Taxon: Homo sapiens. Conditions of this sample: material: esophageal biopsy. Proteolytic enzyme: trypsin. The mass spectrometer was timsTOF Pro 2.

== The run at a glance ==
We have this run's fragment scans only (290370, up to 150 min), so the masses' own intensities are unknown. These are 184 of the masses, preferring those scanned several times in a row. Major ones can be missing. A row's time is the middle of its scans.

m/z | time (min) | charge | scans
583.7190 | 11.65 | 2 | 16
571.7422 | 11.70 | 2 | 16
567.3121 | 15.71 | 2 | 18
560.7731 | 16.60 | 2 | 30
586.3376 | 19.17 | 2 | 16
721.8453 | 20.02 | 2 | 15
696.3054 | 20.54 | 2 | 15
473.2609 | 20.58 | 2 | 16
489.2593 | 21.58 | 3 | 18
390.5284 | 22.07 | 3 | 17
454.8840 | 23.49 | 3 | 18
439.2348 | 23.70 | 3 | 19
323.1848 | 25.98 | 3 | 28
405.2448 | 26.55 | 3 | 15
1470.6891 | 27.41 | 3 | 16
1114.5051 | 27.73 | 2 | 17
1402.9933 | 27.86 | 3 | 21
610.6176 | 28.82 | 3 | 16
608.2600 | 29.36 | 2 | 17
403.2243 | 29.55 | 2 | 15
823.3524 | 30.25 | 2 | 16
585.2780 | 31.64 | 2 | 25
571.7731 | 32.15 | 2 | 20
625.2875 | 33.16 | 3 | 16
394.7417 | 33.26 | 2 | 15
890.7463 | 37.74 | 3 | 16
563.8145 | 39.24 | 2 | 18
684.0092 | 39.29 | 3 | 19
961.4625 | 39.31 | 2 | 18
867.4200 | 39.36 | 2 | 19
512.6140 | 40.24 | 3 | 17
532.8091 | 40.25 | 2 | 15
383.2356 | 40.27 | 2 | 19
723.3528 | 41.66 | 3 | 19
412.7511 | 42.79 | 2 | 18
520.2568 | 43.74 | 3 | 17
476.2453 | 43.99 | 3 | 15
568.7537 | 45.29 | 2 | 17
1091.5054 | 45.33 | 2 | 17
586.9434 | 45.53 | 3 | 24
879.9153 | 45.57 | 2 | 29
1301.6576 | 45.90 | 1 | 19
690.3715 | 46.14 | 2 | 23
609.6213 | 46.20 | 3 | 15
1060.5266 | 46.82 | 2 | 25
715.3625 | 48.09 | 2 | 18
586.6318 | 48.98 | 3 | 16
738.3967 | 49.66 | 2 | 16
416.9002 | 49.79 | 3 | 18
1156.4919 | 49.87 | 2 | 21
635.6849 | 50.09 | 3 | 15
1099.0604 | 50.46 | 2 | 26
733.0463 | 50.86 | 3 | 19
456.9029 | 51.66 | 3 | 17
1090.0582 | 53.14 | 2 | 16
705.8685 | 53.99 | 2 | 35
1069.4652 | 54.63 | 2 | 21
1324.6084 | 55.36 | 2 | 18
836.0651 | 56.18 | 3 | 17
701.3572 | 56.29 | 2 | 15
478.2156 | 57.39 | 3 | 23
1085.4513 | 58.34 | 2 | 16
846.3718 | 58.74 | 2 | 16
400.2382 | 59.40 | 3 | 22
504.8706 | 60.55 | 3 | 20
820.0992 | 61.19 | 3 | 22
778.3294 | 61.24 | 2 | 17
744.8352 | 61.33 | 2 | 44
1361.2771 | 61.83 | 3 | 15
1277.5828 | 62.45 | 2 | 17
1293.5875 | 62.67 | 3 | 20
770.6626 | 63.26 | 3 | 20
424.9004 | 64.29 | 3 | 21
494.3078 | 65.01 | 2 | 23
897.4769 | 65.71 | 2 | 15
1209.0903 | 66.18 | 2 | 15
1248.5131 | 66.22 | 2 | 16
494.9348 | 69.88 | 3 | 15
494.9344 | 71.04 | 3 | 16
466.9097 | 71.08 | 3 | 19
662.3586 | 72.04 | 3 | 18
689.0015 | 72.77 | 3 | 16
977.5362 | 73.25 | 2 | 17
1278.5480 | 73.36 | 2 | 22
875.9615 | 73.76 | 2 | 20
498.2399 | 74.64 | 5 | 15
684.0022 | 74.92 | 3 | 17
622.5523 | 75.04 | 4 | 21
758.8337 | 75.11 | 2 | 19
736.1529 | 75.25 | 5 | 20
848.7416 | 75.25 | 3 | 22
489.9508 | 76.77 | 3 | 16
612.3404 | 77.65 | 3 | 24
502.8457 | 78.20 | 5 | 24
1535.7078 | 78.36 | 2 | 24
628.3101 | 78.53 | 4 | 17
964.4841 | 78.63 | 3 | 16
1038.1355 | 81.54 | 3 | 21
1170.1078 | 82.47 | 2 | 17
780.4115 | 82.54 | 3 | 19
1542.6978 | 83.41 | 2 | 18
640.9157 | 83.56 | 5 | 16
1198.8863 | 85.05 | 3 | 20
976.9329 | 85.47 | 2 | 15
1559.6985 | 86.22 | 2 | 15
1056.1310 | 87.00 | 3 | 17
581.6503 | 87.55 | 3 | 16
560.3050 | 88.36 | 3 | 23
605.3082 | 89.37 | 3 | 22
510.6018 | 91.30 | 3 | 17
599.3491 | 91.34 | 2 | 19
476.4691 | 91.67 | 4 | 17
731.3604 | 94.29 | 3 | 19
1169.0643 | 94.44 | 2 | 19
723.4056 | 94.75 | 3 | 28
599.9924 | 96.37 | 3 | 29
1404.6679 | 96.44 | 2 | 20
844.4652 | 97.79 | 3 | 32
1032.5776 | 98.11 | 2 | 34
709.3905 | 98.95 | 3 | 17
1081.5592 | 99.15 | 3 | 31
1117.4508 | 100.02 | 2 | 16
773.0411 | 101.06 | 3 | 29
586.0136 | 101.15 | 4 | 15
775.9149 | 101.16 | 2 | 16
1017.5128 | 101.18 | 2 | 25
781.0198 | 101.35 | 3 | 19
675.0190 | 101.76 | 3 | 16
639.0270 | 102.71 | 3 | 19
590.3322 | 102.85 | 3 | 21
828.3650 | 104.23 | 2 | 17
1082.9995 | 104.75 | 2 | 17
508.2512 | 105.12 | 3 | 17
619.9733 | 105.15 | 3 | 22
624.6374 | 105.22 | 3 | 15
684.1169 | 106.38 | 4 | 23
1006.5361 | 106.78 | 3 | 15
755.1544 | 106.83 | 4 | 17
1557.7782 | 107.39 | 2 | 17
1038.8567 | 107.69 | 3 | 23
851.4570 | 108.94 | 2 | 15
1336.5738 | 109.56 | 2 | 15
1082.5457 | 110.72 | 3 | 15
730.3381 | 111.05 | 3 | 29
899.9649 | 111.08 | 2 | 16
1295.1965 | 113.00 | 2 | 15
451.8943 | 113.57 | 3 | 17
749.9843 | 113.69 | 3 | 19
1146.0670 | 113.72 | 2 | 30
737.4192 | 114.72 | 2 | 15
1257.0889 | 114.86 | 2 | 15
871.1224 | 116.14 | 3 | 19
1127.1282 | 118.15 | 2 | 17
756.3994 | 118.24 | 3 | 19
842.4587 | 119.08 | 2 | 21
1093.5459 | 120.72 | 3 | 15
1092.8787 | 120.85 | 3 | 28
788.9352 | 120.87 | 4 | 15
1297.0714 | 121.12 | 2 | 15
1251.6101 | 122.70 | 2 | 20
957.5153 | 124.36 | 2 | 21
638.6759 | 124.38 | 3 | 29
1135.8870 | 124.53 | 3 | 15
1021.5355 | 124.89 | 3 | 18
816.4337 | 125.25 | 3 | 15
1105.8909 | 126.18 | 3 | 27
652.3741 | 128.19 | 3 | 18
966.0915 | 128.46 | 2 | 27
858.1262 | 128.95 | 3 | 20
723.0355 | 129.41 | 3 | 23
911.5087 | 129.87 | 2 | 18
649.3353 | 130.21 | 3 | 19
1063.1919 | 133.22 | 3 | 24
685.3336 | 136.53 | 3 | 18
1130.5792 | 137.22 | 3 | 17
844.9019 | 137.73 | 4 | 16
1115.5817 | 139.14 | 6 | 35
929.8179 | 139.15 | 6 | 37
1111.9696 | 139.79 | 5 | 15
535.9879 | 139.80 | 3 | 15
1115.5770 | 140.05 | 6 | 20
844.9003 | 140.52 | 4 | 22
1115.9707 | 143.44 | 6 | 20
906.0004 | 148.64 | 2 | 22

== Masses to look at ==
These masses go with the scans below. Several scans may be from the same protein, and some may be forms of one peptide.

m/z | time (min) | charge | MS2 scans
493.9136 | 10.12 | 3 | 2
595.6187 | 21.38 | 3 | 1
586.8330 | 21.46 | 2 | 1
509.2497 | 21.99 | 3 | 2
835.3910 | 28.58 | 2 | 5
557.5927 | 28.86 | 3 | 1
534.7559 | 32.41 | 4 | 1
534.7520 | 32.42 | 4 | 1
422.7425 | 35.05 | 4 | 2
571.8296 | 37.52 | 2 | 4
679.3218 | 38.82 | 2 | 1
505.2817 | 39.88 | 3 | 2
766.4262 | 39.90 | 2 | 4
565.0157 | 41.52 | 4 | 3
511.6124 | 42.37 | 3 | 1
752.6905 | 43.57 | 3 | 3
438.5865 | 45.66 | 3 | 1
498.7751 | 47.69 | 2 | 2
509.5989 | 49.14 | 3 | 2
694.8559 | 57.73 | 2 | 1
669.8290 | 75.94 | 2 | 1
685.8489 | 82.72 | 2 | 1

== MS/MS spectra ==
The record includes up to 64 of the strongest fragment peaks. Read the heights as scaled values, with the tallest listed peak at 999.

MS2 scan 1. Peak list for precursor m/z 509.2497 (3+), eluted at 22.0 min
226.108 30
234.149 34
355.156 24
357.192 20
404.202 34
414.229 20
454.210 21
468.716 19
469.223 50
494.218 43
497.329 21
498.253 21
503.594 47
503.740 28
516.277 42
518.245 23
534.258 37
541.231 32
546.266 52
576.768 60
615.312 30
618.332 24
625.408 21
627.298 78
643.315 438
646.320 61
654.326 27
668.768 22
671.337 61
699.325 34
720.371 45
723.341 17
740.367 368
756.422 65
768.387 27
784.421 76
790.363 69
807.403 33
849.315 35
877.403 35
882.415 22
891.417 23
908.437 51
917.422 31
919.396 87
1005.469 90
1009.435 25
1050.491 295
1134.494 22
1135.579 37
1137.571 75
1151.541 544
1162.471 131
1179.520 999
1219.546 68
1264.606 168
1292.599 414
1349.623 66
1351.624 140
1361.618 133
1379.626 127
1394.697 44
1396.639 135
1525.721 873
Fragment matches: y2 234.149, b5++ 404.202, b6++ 468.716, b3-NH3 498.253, b4-NH3 627.298, b5-NH3 790.363, b5 807.403, y7 882.415, b6-NH3 919.396, b7 1050.491, b8-NH3 1162.471, b8 1179.520, a9 1264.606, b9 1292.599, y10-H2O 1351.624, b10-H2O 1361.618, b10 1379.626
Candidate peptides:
* RRW(+15.99)EYENELSK	0.35

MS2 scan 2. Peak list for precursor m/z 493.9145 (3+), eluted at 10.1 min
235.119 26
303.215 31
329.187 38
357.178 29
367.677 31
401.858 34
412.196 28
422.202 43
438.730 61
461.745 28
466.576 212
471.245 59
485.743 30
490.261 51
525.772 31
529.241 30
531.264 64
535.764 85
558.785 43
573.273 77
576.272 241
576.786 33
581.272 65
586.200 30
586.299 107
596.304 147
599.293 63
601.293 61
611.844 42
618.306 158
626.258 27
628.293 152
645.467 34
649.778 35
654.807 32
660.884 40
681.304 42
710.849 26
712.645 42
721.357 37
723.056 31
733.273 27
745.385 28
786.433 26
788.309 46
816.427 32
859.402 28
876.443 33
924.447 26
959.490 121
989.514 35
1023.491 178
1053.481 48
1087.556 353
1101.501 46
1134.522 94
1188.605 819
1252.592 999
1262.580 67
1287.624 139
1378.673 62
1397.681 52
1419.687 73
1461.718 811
Fragment matches: b3 329.187, y7++ 438.730, y4 490.261, y9++ 576.272, y5-H2O 601.293, y7 876.443, y8-CH4SO 959.490, y8 1023.491, b9-H2O 1101.501, y9-NH3 1134.522, y10 1252.592, b11-H2O 1287.624
Candidate peptides:
* QVTQM(+15.99)RTEESVR	0.90

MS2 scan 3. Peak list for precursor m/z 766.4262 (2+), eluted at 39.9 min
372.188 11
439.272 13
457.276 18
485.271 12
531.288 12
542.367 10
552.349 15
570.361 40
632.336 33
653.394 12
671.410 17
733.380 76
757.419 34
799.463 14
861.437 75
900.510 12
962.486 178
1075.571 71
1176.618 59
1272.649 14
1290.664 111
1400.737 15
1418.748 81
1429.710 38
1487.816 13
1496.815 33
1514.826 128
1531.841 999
Fragment matches: b4-H2O 439.272, b4 457.276, y4 531.288, a5 542.367, b5-H2O 552.349, b5 570.361, y5 632.336, b6-H2O 653.394, b6 671.410, y6 733.380, prec-H2O++ 757.419, b7 799.463, y7 861.437, b8 900.510, y8 962.486, y9 1075.571, y10 1176.618, y11-H2O 1272.649, y11 1290.664, y12-H2O 1400.737, y12 1418.748, prec 1531.841
Candidate peptides:
* LKNTLTQTTENLR	0.99

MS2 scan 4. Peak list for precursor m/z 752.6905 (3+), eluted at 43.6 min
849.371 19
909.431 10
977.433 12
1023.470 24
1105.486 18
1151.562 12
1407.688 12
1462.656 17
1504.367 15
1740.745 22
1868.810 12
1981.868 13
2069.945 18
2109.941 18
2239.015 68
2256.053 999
Fragment matches: b7 849.371, y7 909.431, b8 977.433, y8 1023.470, b9 1105.486, y9 1151.562, y11 1407.688, b12 1462.656, b14 1740.745, b15 1868.810, b16 1981.868, y16 2069.945, b17 2109.941, prec 2256.053
Candidate peptides:
* SVEDRFDQQKNDYDQLQK	0.99

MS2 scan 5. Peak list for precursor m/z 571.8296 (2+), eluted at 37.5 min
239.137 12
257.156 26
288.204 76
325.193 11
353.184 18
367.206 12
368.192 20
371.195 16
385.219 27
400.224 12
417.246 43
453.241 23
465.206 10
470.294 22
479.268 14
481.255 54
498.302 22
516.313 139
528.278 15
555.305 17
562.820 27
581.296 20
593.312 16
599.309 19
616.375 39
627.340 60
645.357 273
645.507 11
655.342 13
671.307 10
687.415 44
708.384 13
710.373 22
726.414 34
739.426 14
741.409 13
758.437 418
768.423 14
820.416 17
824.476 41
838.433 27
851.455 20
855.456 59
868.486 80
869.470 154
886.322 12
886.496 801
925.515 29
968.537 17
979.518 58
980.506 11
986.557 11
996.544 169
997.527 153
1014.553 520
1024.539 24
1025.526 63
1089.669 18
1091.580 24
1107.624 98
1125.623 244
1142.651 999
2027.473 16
Fragment matches: b2 257.156, y2 288.204, b3-H2O 367.206, b3-NH3 368.192, b3 385.219, y3-NH3 400.224, y3 417.246, b4 498.302, y4 516.313, prec-H2O++ 562.820, b5 627.340, y5 645.357, b6 726.414, y6-NH3 741.409, y6 758.437, b7-NH3 838.433, b7 855.456, y7-H2O 868.486, y7-NH3 869.470, y7 886.496, b8 968.537, y8-H2O 996.544, y8-NH3 997.527, y8 1014.553, prec 1142.651
Candidate peptides:
* KQQLEVELR	0.99
Apparently also in the isolation window: FATHAAALSVR/2 at m/z 572.32, with y6 616.375, y7 687.415, y8 824.476, y9 925.515

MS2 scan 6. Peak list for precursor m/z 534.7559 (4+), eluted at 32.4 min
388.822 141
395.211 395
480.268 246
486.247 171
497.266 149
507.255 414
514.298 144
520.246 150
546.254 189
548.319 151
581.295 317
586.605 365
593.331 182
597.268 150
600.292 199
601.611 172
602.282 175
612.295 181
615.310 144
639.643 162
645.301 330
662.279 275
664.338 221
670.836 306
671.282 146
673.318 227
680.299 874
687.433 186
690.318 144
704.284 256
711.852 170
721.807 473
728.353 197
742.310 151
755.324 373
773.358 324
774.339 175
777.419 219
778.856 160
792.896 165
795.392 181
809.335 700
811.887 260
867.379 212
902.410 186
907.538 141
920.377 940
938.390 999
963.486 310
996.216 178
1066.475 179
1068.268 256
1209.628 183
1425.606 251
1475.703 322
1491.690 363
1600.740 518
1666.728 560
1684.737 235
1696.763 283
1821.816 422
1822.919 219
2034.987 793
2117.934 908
Fragment matches: y3 395.211, b12+++ 486.247, b5 581.295, b16+++ 600.292, y16+++ 645.301, y6-H2O 662.279, b11++ 664.338, y11++ 671.282, y6 680.299, y12++ 721.807, b7-H2O 777.419, y7 809.335, y15-NH3++ 902.410, y8-H2O 920.377, y8 938.390, y9 1066.475, y12-NH3 1425.606, y14-NH3 1666.728, y17 2034.987
Candidate peptides:
* TTIHQLTM(+15.99)QKEEDT(-18.01)SGYR	0.35
* TTIHQLTM(+15.99)QKEEDTS(-18.01)GYR	0.30
* TTIHQLTM(+15.99)QKEED(-18.01)TSGYR	0.25
Positional isomers that this scan does not fully resolve.

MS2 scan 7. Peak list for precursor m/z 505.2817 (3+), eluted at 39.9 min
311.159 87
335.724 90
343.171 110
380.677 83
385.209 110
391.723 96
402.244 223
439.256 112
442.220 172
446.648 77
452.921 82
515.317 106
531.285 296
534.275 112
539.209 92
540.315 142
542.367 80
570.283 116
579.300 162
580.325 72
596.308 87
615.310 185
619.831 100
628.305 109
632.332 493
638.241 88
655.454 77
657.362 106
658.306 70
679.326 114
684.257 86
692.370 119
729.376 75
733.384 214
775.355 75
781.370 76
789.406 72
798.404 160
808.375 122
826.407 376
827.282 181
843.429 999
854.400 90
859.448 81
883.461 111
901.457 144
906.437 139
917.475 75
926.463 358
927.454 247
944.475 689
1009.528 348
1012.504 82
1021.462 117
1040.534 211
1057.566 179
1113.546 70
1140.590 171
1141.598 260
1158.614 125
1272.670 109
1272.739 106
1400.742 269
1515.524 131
Relative to scan 3, the neutral mass is about 18.01 Da lighter. Recurring here: scan 3's y4, y5 and y6. Shifted by that mass: that scan's y8 to 944.475, y9 to 1057.566, y10 to 1158.614, y12 to 1400.742.
Fragment matches: y3 402.244, y4 531.285, y5-NH3 615.310, y5 632.332, y12-NH3++ 692.370, y6 733.384, y7-H2O 843.429, y8-H2O 926.463, y8-NH3 927.454, y8 944.475, y9-NH3 1040.534, y9 1057.566, y10-H2O 1140.590, y10 1158.614, y12 1400.742
Candidate peptides:
* LKNTLT(-18.01)QTTENLR	0.60
* LKNTLTQT(-18.01)TENLR	0.15
Positional isomers that this scan does not fully resolve.

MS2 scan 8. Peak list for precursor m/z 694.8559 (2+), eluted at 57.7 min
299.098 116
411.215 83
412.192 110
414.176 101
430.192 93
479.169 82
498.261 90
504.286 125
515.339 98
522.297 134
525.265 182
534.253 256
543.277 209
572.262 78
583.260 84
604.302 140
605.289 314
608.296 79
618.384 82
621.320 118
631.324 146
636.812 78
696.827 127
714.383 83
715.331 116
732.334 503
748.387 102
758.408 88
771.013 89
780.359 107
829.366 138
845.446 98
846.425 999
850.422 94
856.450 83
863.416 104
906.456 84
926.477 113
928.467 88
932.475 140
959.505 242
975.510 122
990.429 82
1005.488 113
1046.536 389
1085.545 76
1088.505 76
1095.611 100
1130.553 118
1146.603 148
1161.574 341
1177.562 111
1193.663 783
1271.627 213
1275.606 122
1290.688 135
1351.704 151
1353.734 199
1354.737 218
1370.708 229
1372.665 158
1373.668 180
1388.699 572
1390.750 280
Fragment matches: b4 430.192, b5-H2O 525.265, y4 534.253, b5 543.277, y5 605.289, y6-H2O 715.331, y7 846.425, y8 959.505, y9 1046.536, b10 1085.545, y10 1161.574, y11 1275.606, prec 1388.699
Candidate peptides:
* LNDSILQATEQ(+0.98)R	0.90
* LNDSILQ(+0.98)ATEQR	0.05
Positional isomers that this scan does not fully resolve.

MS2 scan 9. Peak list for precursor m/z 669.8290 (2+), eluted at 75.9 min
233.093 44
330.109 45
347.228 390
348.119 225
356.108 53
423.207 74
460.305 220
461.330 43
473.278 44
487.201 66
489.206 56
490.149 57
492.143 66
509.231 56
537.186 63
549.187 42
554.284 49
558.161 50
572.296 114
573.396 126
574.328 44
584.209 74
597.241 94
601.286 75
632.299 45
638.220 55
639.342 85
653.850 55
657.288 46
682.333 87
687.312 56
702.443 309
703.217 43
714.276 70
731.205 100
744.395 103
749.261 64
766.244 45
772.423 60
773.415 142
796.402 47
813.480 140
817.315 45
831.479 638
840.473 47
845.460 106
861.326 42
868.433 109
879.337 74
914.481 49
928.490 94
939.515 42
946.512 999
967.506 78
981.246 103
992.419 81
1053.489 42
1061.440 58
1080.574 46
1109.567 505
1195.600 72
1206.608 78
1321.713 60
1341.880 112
Fragment matches: y3 347.228, y4 460.305, int DEEI 487.201, b4-H2O 490.149, y5 573.396, y6 702.443, b6 766.244, y7-H2O 813.480, y7 831.479, b7-H2O 861.326, b7 879.337, y8-H2O 928.490, y8 946.512, b8 992.419, b9-H2O 1061.440, y9 1109.567
Candidate peptides:
* N(+0.98)NYDEEIISLK	0.80
* NN(+0.98)YDEEIISLK	0.15
Positional isomers that this scan does not fully resolve.

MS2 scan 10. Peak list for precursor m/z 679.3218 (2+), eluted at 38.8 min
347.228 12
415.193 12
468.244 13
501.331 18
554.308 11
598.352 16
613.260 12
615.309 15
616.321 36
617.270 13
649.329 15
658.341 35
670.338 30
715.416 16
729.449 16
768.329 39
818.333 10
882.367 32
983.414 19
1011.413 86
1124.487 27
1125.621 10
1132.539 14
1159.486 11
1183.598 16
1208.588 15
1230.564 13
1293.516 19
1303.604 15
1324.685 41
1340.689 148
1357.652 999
Fragment matches: y3 347.228, b5 768.329, b6 882.367, a7 983.414, b7 1011.413, b8 1124.487
Candidate peptides:
* RW(+3.99)EYENELSK	0.35

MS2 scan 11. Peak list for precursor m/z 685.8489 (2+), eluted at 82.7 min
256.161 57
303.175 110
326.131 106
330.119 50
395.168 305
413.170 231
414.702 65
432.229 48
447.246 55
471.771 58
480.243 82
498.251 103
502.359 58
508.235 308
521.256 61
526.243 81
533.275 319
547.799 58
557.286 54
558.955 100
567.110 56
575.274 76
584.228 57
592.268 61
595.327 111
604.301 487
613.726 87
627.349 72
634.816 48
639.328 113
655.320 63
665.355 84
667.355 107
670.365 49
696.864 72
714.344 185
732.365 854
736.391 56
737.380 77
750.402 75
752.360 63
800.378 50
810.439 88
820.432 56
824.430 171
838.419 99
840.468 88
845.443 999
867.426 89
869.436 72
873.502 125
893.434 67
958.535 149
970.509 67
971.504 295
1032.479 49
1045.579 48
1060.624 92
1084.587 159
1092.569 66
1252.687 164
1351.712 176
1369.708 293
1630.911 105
Fragment matches: y2 303.175, b3 326.131, b4 413.170, a5 498.251, b5-H2O 508.235, b5 526.243, y4 533.275, y5 604.301, b6 639.328, y6-H2O 714.344, y6 732.365, b8-H2O 820.432, b8 838.419, y7 845.443, y8 958.535, y9 1045.579
Candidate peptides:
* LN(-17.03)DSILQATEQR	0.70

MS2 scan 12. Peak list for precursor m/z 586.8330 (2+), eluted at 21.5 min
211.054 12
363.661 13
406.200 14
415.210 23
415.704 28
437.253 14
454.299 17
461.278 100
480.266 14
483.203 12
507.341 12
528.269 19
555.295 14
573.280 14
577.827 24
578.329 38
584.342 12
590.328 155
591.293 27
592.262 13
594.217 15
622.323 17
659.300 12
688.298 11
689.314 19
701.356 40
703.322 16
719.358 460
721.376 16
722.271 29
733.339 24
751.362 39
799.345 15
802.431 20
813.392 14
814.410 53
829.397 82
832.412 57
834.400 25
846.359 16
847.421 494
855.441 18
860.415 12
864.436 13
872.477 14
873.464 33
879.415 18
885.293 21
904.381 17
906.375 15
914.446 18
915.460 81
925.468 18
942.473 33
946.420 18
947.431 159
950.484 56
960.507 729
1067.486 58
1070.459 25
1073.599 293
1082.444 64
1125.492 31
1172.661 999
Fragment matches: y7-H2O++ 415.210, y7-NH3++ 415.704, b4 454.299, y4 461.278, prec-H2O++ 577.827, prec-NH3++ 578.329, y5 590.328, y6-H2O 701.356, y6 719.358, y7-H2O 829.397, y7 847.421, y8 960.507, y9 1073.599, prec 1172.661
Candidate peptides:
* VLLQEEGTRK	0.99

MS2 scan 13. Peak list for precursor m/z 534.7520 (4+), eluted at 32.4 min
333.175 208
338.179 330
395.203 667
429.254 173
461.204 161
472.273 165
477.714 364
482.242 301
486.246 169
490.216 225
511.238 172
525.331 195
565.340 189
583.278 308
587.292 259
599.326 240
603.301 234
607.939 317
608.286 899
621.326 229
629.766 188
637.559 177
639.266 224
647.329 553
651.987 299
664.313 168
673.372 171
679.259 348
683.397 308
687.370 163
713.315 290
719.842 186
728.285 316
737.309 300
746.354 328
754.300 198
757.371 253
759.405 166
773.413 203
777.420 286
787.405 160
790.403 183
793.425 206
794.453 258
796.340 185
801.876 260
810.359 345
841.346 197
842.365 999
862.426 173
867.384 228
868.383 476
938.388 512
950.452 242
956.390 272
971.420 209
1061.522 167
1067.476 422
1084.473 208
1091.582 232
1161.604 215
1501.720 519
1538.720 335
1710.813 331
Fragment matches: y2 338.179, y3 395.203, y4 482.242, y5 583.278, y12-NH3++ 713.315, b12++ 719.842, b7-H2O 759.405, b7 777.420, y14++ 842.365, y8-H2O 938.388, y8 956.390, y9-NH3 1067.476, y9 1084.473
Candidate peptides:
* TTIHQLT(-18.01)M(+15.99)QKEEDTSGYR	0.15
* T(-18.01)TIHQLTM(+15.99)QKEEDTSGYR	0.10
* TT(-18.01)IHQLTM(+15.99)QKEEDTSGYR	0.10
Positional isomers that this scan does not fully resolve.

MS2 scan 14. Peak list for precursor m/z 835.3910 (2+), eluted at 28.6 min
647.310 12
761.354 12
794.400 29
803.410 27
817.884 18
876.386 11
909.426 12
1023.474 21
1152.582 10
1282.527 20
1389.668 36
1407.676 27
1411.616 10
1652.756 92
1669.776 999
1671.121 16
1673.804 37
Relative to scan 4, this peptide measures about 586.28 Da lighter. Shared peaks include scan 4's y7, y8 and y11. Moved by the same mass: scan 4's b12 to 876.386 (b7 here), b15 to 1282.527 (b10 here).
Fragment matches: b5 647.310, b6 761.354, y6 794.400, b7 876.386, y7 909.426, y8 1023.474, b10 1282.527, y11-H2O 1389.668, y11 1407.676, prec 1669.776
Candidate peptides:
* FDQQKNDYDQLQK	0.90

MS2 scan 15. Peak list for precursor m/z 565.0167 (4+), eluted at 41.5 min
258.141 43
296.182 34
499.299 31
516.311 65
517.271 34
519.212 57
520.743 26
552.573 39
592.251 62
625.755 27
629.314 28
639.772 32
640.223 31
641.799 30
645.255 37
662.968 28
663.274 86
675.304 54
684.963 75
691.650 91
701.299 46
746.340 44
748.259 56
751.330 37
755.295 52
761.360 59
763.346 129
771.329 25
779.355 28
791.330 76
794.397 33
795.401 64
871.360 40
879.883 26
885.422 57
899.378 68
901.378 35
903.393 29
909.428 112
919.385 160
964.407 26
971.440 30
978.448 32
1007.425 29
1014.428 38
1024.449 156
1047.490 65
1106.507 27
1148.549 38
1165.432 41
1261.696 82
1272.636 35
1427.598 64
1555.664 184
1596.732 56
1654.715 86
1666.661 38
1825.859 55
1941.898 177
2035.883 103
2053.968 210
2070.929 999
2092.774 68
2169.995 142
Compared with scan 4, this peptide measures about 0.99 Da heavier. The peaks in common include scan 4's y7. Shifted by that mass: that scan's y8 to 1024.449, y16 to 2070.929.
Fragment matches: y2-NH3 258.141, y4 516.311, y6 794.397, b14++ 871.360, y7 909.428, y15++ 971.440, y8-NH3 1007.425, y8 1024.449, y15 1941.898, y16 2070.929, y17 2169.995
Candidate peptides:
* SVEDRFDQQKN(+0.98)DYDQLQK	0.90

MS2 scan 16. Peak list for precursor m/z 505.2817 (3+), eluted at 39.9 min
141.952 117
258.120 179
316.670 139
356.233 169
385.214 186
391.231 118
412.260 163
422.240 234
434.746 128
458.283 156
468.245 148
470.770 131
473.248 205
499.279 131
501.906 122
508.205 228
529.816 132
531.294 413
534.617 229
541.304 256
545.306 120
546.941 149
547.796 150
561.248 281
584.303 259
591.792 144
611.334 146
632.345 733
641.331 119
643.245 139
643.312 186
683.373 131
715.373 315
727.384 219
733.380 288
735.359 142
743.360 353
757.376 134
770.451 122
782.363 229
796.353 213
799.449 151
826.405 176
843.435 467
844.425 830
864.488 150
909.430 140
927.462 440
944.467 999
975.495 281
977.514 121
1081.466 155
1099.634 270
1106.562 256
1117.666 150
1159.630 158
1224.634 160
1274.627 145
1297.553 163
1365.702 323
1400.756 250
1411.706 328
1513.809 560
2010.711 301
Compared with scan 3, the neutral mass is about 18.01 Da lighter. Shared peaks include scan 3's y4, y5 and y6. Moved by the same mass: that scan's y8 to 944.467, y12 to 1400.756.
Fragment matches: y5++ 316.670, b3 356.233, y3-NH3 385.214, b7++ 391.231, prec-H2O+++ 499.279, y4 531.294, b10-H2O++ 547.796, y5 632.345, y6-H2O 715.373, y6 733.380, y7-H2O 843.435, y7-NH3 844.425, b8-H2O 864.488, y8-NH3 927.462, y8 944.467, y12 1400.756
Candidate peptides:
* LKNTLT(-18.01)QTTENLR	0.60
* LKNT(-18.01)LTQTTENLR	0.20
Positional isomers that this scan does not fully resolve.

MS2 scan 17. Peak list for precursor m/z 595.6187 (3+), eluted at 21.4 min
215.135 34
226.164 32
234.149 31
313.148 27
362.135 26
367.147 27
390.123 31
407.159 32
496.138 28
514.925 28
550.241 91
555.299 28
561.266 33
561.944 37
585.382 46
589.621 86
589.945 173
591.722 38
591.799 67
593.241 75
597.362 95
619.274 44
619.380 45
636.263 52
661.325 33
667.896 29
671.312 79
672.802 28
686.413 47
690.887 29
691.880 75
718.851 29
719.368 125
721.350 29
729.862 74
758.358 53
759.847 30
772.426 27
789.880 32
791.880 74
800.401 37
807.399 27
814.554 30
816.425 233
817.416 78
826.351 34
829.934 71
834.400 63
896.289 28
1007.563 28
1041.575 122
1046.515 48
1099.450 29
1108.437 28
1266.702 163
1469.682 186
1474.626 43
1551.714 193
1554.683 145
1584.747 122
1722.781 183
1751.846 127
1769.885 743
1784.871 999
Fragment matches: y2 234.149, y9++ 550.241, y14+++ 561.944, prec-H2O+++ 589.621, prec-NH3+++ 589.945, y5 593.241, b11++ 661.325, b6 686.413, b12++ 718.851, y6 721.350, y13++ 791.880, b9-H2O 1046.515, y9 1099.450, y12 1469.682, b13 1551.714, prec 1784.871
Candidate peptides:
* TTIKEISM(+31.99)QKEDDSK	0.90

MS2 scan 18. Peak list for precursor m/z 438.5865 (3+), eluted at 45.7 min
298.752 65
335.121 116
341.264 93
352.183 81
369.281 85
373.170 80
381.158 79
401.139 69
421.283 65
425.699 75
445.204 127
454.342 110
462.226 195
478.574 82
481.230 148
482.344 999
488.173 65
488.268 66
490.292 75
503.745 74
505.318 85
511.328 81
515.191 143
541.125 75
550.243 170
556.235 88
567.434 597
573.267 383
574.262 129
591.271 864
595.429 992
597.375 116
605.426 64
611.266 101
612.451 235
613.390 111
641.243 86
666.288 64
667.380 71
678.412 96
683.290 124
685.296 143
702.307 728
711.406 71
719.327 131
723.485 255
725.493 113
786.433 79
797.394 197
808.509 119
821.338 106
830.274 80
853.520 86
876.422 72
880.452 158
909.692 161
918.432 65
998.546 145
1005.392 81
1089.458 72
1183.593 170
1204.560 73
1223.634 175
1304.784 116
Fragment matches: a3 341.264, y4-NH3 445.204, y4 462.226, b4 482.344, a5 567.434, y5-H2O 573.267, y5 591.271, b5 595.429, y6-NH3 702.307, y6 719.327, b6 723.485
Candidate peptides:
* LRVLLQEEGTR	0.90

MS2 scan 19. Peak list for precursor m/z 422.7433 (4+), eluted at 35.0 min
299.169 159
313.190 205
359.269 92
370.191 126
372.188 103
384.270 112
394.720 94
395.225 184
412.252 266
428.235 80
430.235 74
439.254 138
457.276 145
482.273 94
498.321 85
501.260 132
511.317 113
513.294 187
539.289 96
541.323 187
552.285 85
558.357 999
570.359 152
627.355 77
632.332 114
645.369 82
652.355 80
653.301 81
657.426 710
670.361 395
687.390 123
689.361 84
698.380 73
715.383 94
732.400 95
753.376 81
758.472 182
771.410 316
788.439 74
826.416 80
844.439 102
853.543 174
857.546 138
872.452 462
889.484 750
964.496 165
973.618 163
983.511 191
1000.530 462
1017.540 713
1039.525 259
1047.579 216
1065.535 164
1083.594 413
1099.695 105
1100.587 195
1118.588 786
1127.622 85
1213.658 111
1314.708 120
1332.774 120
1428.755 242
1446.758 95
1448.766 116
Compared with scan 3, the neutral mass is about 156.11 Da heavier. Recurring here: scan 3's b4 and b5. Shifted by that mass: that scan's y4 to 687.390 (y5 here), y5 to 788.439 (y6 here), y6 to 889.484 (y7 here), y7 to 1017.540 (y8 here), y8 to 1118.588 (y9 here).
Fragment matches: y6++ 394.720, b4 457.276, y4-NH3 541.323, b5 570.359, y5-NH3 670.361, y5 687.390, y6-NH3 771.410, y6 788.439, y7-NH3 872.452, y7 889.484, y8 1017.540, y9-H2O 1100.587, y9 1118.588, y10-H2O 1213.658, y11-H2O 1314.708, y12-H2O 1428.755, y12 1446.758
Candidate peptides:
* LKNTLTQTTENLRR	0.99

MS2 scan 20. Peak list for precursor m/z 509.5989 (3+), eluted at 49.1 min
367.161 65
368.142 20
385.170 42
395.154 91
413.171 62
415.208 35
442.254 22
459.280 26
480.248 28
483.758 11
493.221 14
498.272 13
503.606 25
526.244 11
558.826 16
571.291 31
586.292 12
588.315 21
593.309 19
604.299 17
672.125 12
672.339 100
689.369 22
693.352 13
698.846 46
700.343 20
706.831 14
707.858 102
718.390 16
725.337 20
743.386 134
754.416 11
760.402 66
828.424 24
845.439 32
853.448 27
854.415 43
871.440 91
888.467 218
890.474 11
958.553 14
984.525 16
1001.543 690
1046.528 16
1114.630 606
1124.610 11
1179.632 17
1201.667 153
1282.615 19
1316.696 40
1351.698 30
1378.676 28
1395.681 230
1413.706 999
Fragment matches: a4 385.170, b4-H2O 395.154, b4 413.171, y3-NH3 442.254, y3 459.280, prec-H2O+++ 503.606, b5 526.244, y4-NH3 571.291, y4 588.315, y5-NH3 672.339, y5 689.369, y12-NH3++ 698.846, y6-NH3 743.386, y6 760.402, y7-NH3 871.440, y7 888.467, y8-NH3 984.525, y8 1001.543, y9 1114.630, y10 1201.667, y11 1316.696, y12-H2O 1395.681, y12 1413.706
Candidate peptides:
* LN(-17.03)DSILQATEQRR	0.70

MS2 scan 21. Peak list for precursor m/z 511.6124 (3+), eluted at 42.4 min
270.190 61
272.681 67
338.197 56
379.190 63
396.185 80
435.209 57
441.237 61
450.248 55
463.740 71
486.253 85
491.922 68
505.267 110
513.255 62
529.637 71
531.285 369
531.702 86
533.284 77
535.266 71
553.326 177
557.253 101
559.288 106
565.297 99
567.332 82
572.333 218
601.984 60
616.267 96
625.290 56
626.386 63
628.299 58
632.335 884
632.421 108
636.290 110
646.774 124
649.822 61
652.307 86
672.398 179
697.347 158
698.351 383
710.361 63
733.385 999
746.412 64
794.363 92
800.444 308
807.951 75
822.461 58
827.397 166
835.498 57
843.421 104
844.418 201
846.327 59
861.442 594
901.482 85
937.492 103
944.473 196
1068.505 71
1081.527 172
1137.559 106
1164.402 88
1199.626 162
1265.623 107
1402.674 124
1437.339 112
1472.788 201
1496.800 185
Relative to scan 3, this peptide measures about 0.98 Da heavier. Shared peaks include scan 3's y4, y5, y6 and y7. Shifted by that mass: that scan's b6 to 672.398, b7 to 800.444, b8 to 901.482.
Fragment matches: y2-H2O 270.190, b4-NH3 441.237, y4 531.285, b5-H2O 553.326, y5 632.335, b6 672.398, y6 733.385, b7 800.444, y7-H2O 843.421, y7-NH3 844.418, y7 861.442, b8 901.482, y8-H2O 944.473
Candidate peptides:
* LKN(+0.98)TLTQTTENLR	0.80

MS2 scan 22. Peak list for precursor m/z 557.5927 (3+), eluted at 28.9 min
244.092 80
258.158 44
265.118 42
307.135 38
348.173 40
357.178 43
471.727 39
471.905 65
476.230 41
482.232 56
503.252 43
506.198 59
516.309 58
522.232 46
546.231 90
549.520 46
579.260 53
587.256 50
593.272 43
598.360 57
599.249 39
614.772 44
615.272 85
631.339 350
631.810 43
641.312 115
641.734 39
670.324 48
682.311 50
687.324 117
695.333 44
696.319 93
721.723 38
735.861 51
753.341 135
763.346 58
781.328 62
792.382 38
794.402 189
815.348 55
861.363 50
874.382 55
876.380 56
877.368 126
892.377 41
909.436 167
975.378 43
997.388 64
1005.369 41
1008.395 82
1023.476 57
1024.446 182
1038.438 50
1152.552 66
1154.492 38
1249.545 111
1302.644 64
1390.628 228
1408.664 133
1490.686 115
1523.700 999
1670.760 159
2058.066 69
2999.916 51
Relative to scan 14, the neutral mass is about 0.99 Da heavier. Shared peaks include scan 14's y6 and y7. Shifted by that mass: scan 14's b7 to 877.368, y8 to 1024.446, y11 to 1408.664.
Fragment matches: int DQ 244.092, int DQL 357.178, y4 516.309, y5 631.339, y10-H2O++ 631.810, y11-NH3++ 696.319, y12-H2O++ 753.341, y6 794.402, b7 877.368, y7 909.436, y8 1024.446, y9 1152.552, y11 1408.664, y12 1523.700, prec 1670.760
Candidate peptides:
* FDQQKN(+0.98)DYDQLQK	0.95

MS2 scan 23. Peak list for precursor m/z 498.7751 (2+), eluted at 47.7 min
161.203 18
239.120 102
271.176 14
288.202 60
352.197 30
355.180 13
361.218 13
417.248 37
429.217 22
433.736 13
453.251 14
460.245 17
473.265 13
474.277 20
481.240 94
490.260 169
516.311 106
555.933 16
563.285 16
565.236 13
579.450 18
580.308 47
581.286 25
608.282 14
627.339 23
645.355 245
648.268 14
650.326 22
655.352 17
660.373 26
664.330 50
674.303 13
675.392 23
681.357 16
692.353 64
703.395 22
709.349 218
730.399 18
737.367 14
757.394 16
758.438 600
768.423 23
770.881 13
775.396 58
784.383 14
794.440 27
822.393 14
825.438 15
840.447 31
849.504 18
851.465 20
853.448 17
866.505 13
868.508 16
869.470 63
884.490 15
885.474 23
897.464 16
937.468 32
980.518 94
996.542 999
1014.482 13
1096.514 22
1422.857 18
Fragment matches: no assignments
Candidate peptides: unidentified

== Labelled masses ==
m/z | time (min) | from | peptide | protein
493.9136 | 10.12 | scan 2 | QVTQM(+15.99)RTEESVR | DSP
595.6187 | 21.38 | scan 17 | TTIKEISM(+31.99)QKEDDSK | DSP
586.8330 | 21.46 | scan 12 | VLLQEEGTRK | DSP
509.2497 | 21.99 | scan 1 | RRW(+15.99)EYENELSK (only a guess) | DSP, if the peptide is right
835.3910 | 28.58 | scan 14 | FDQQKNDYDQLQK | DSP
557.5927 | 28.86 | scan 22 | FDQQKN(+0.98)DYDQLQK | DSP
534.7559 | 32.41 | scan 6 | TTIHQLTM(+15.99)QKEEDT(-18.01)SGYR (site uncertain) | DSP
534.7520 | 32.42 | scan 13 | TTIHQLT(-18.01)M(+15.99)QKEEDTSGYR (only a guess) | DSP, if the peptide is right
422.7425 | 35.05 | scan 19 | LKNTLTQTTENLRR | DSP
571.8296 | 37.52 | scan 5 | KQQLEVELR | DSP
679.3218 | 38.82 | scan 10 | RW(+3.99)EYENELSK (only a guess) | DSP, if the peptide is right
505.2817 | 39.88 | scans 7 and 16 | LKNTLT(-18.01)QTTENLR (uncertain) | DSP, if the peptide is right
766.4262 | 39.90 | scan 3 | LKNTLTQTTENLR | DSP
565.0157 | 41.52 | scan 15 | SVEDRFDQQKN(+0.98)DYDQLQK | DSP
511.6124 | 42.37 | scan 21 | LKN(+0.98)TLTQTTENLR (uncertain) | DSP, if the peptide is right
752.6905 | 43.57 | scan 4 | SVEDRFDQQKNDYDQLQK | DSP
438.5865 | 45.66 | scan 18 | LRVLLQEEGTR | DSP
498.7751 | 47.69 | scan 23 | unknown | -
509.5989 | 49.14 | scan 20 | LN(-17.03)DSILQATEQRR (uncertain) | DSP, if the peptide is right
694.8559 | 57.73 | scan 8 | LNDSILQATEQ(+0.98)R (site uncertain) | DSP
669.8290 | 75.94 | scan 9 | N(+0.98)NYDEEIISLK (site uncertain) | DSP
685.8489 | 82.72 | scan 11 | LN(-17.03)DSILQATEQR (uncertain) | DSP, if the peptide is right

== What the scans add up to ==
- Scans 2, 3, 4, 5, 6, 8, 9, 12, 14, 15, 17, 18, 19 and 22: 12 peptides of Desmoplakin (DSP, P15924). These scans cover residues 1127-1144, 1174-1185, 1219-1233, 1256-1267, 1353-1363, 1375-1392, 1412-1425 and 1444-1464 of its 2871 residues. Scans 1, 7, 10, 11, 13, 16, 20 and 21 may belong here too.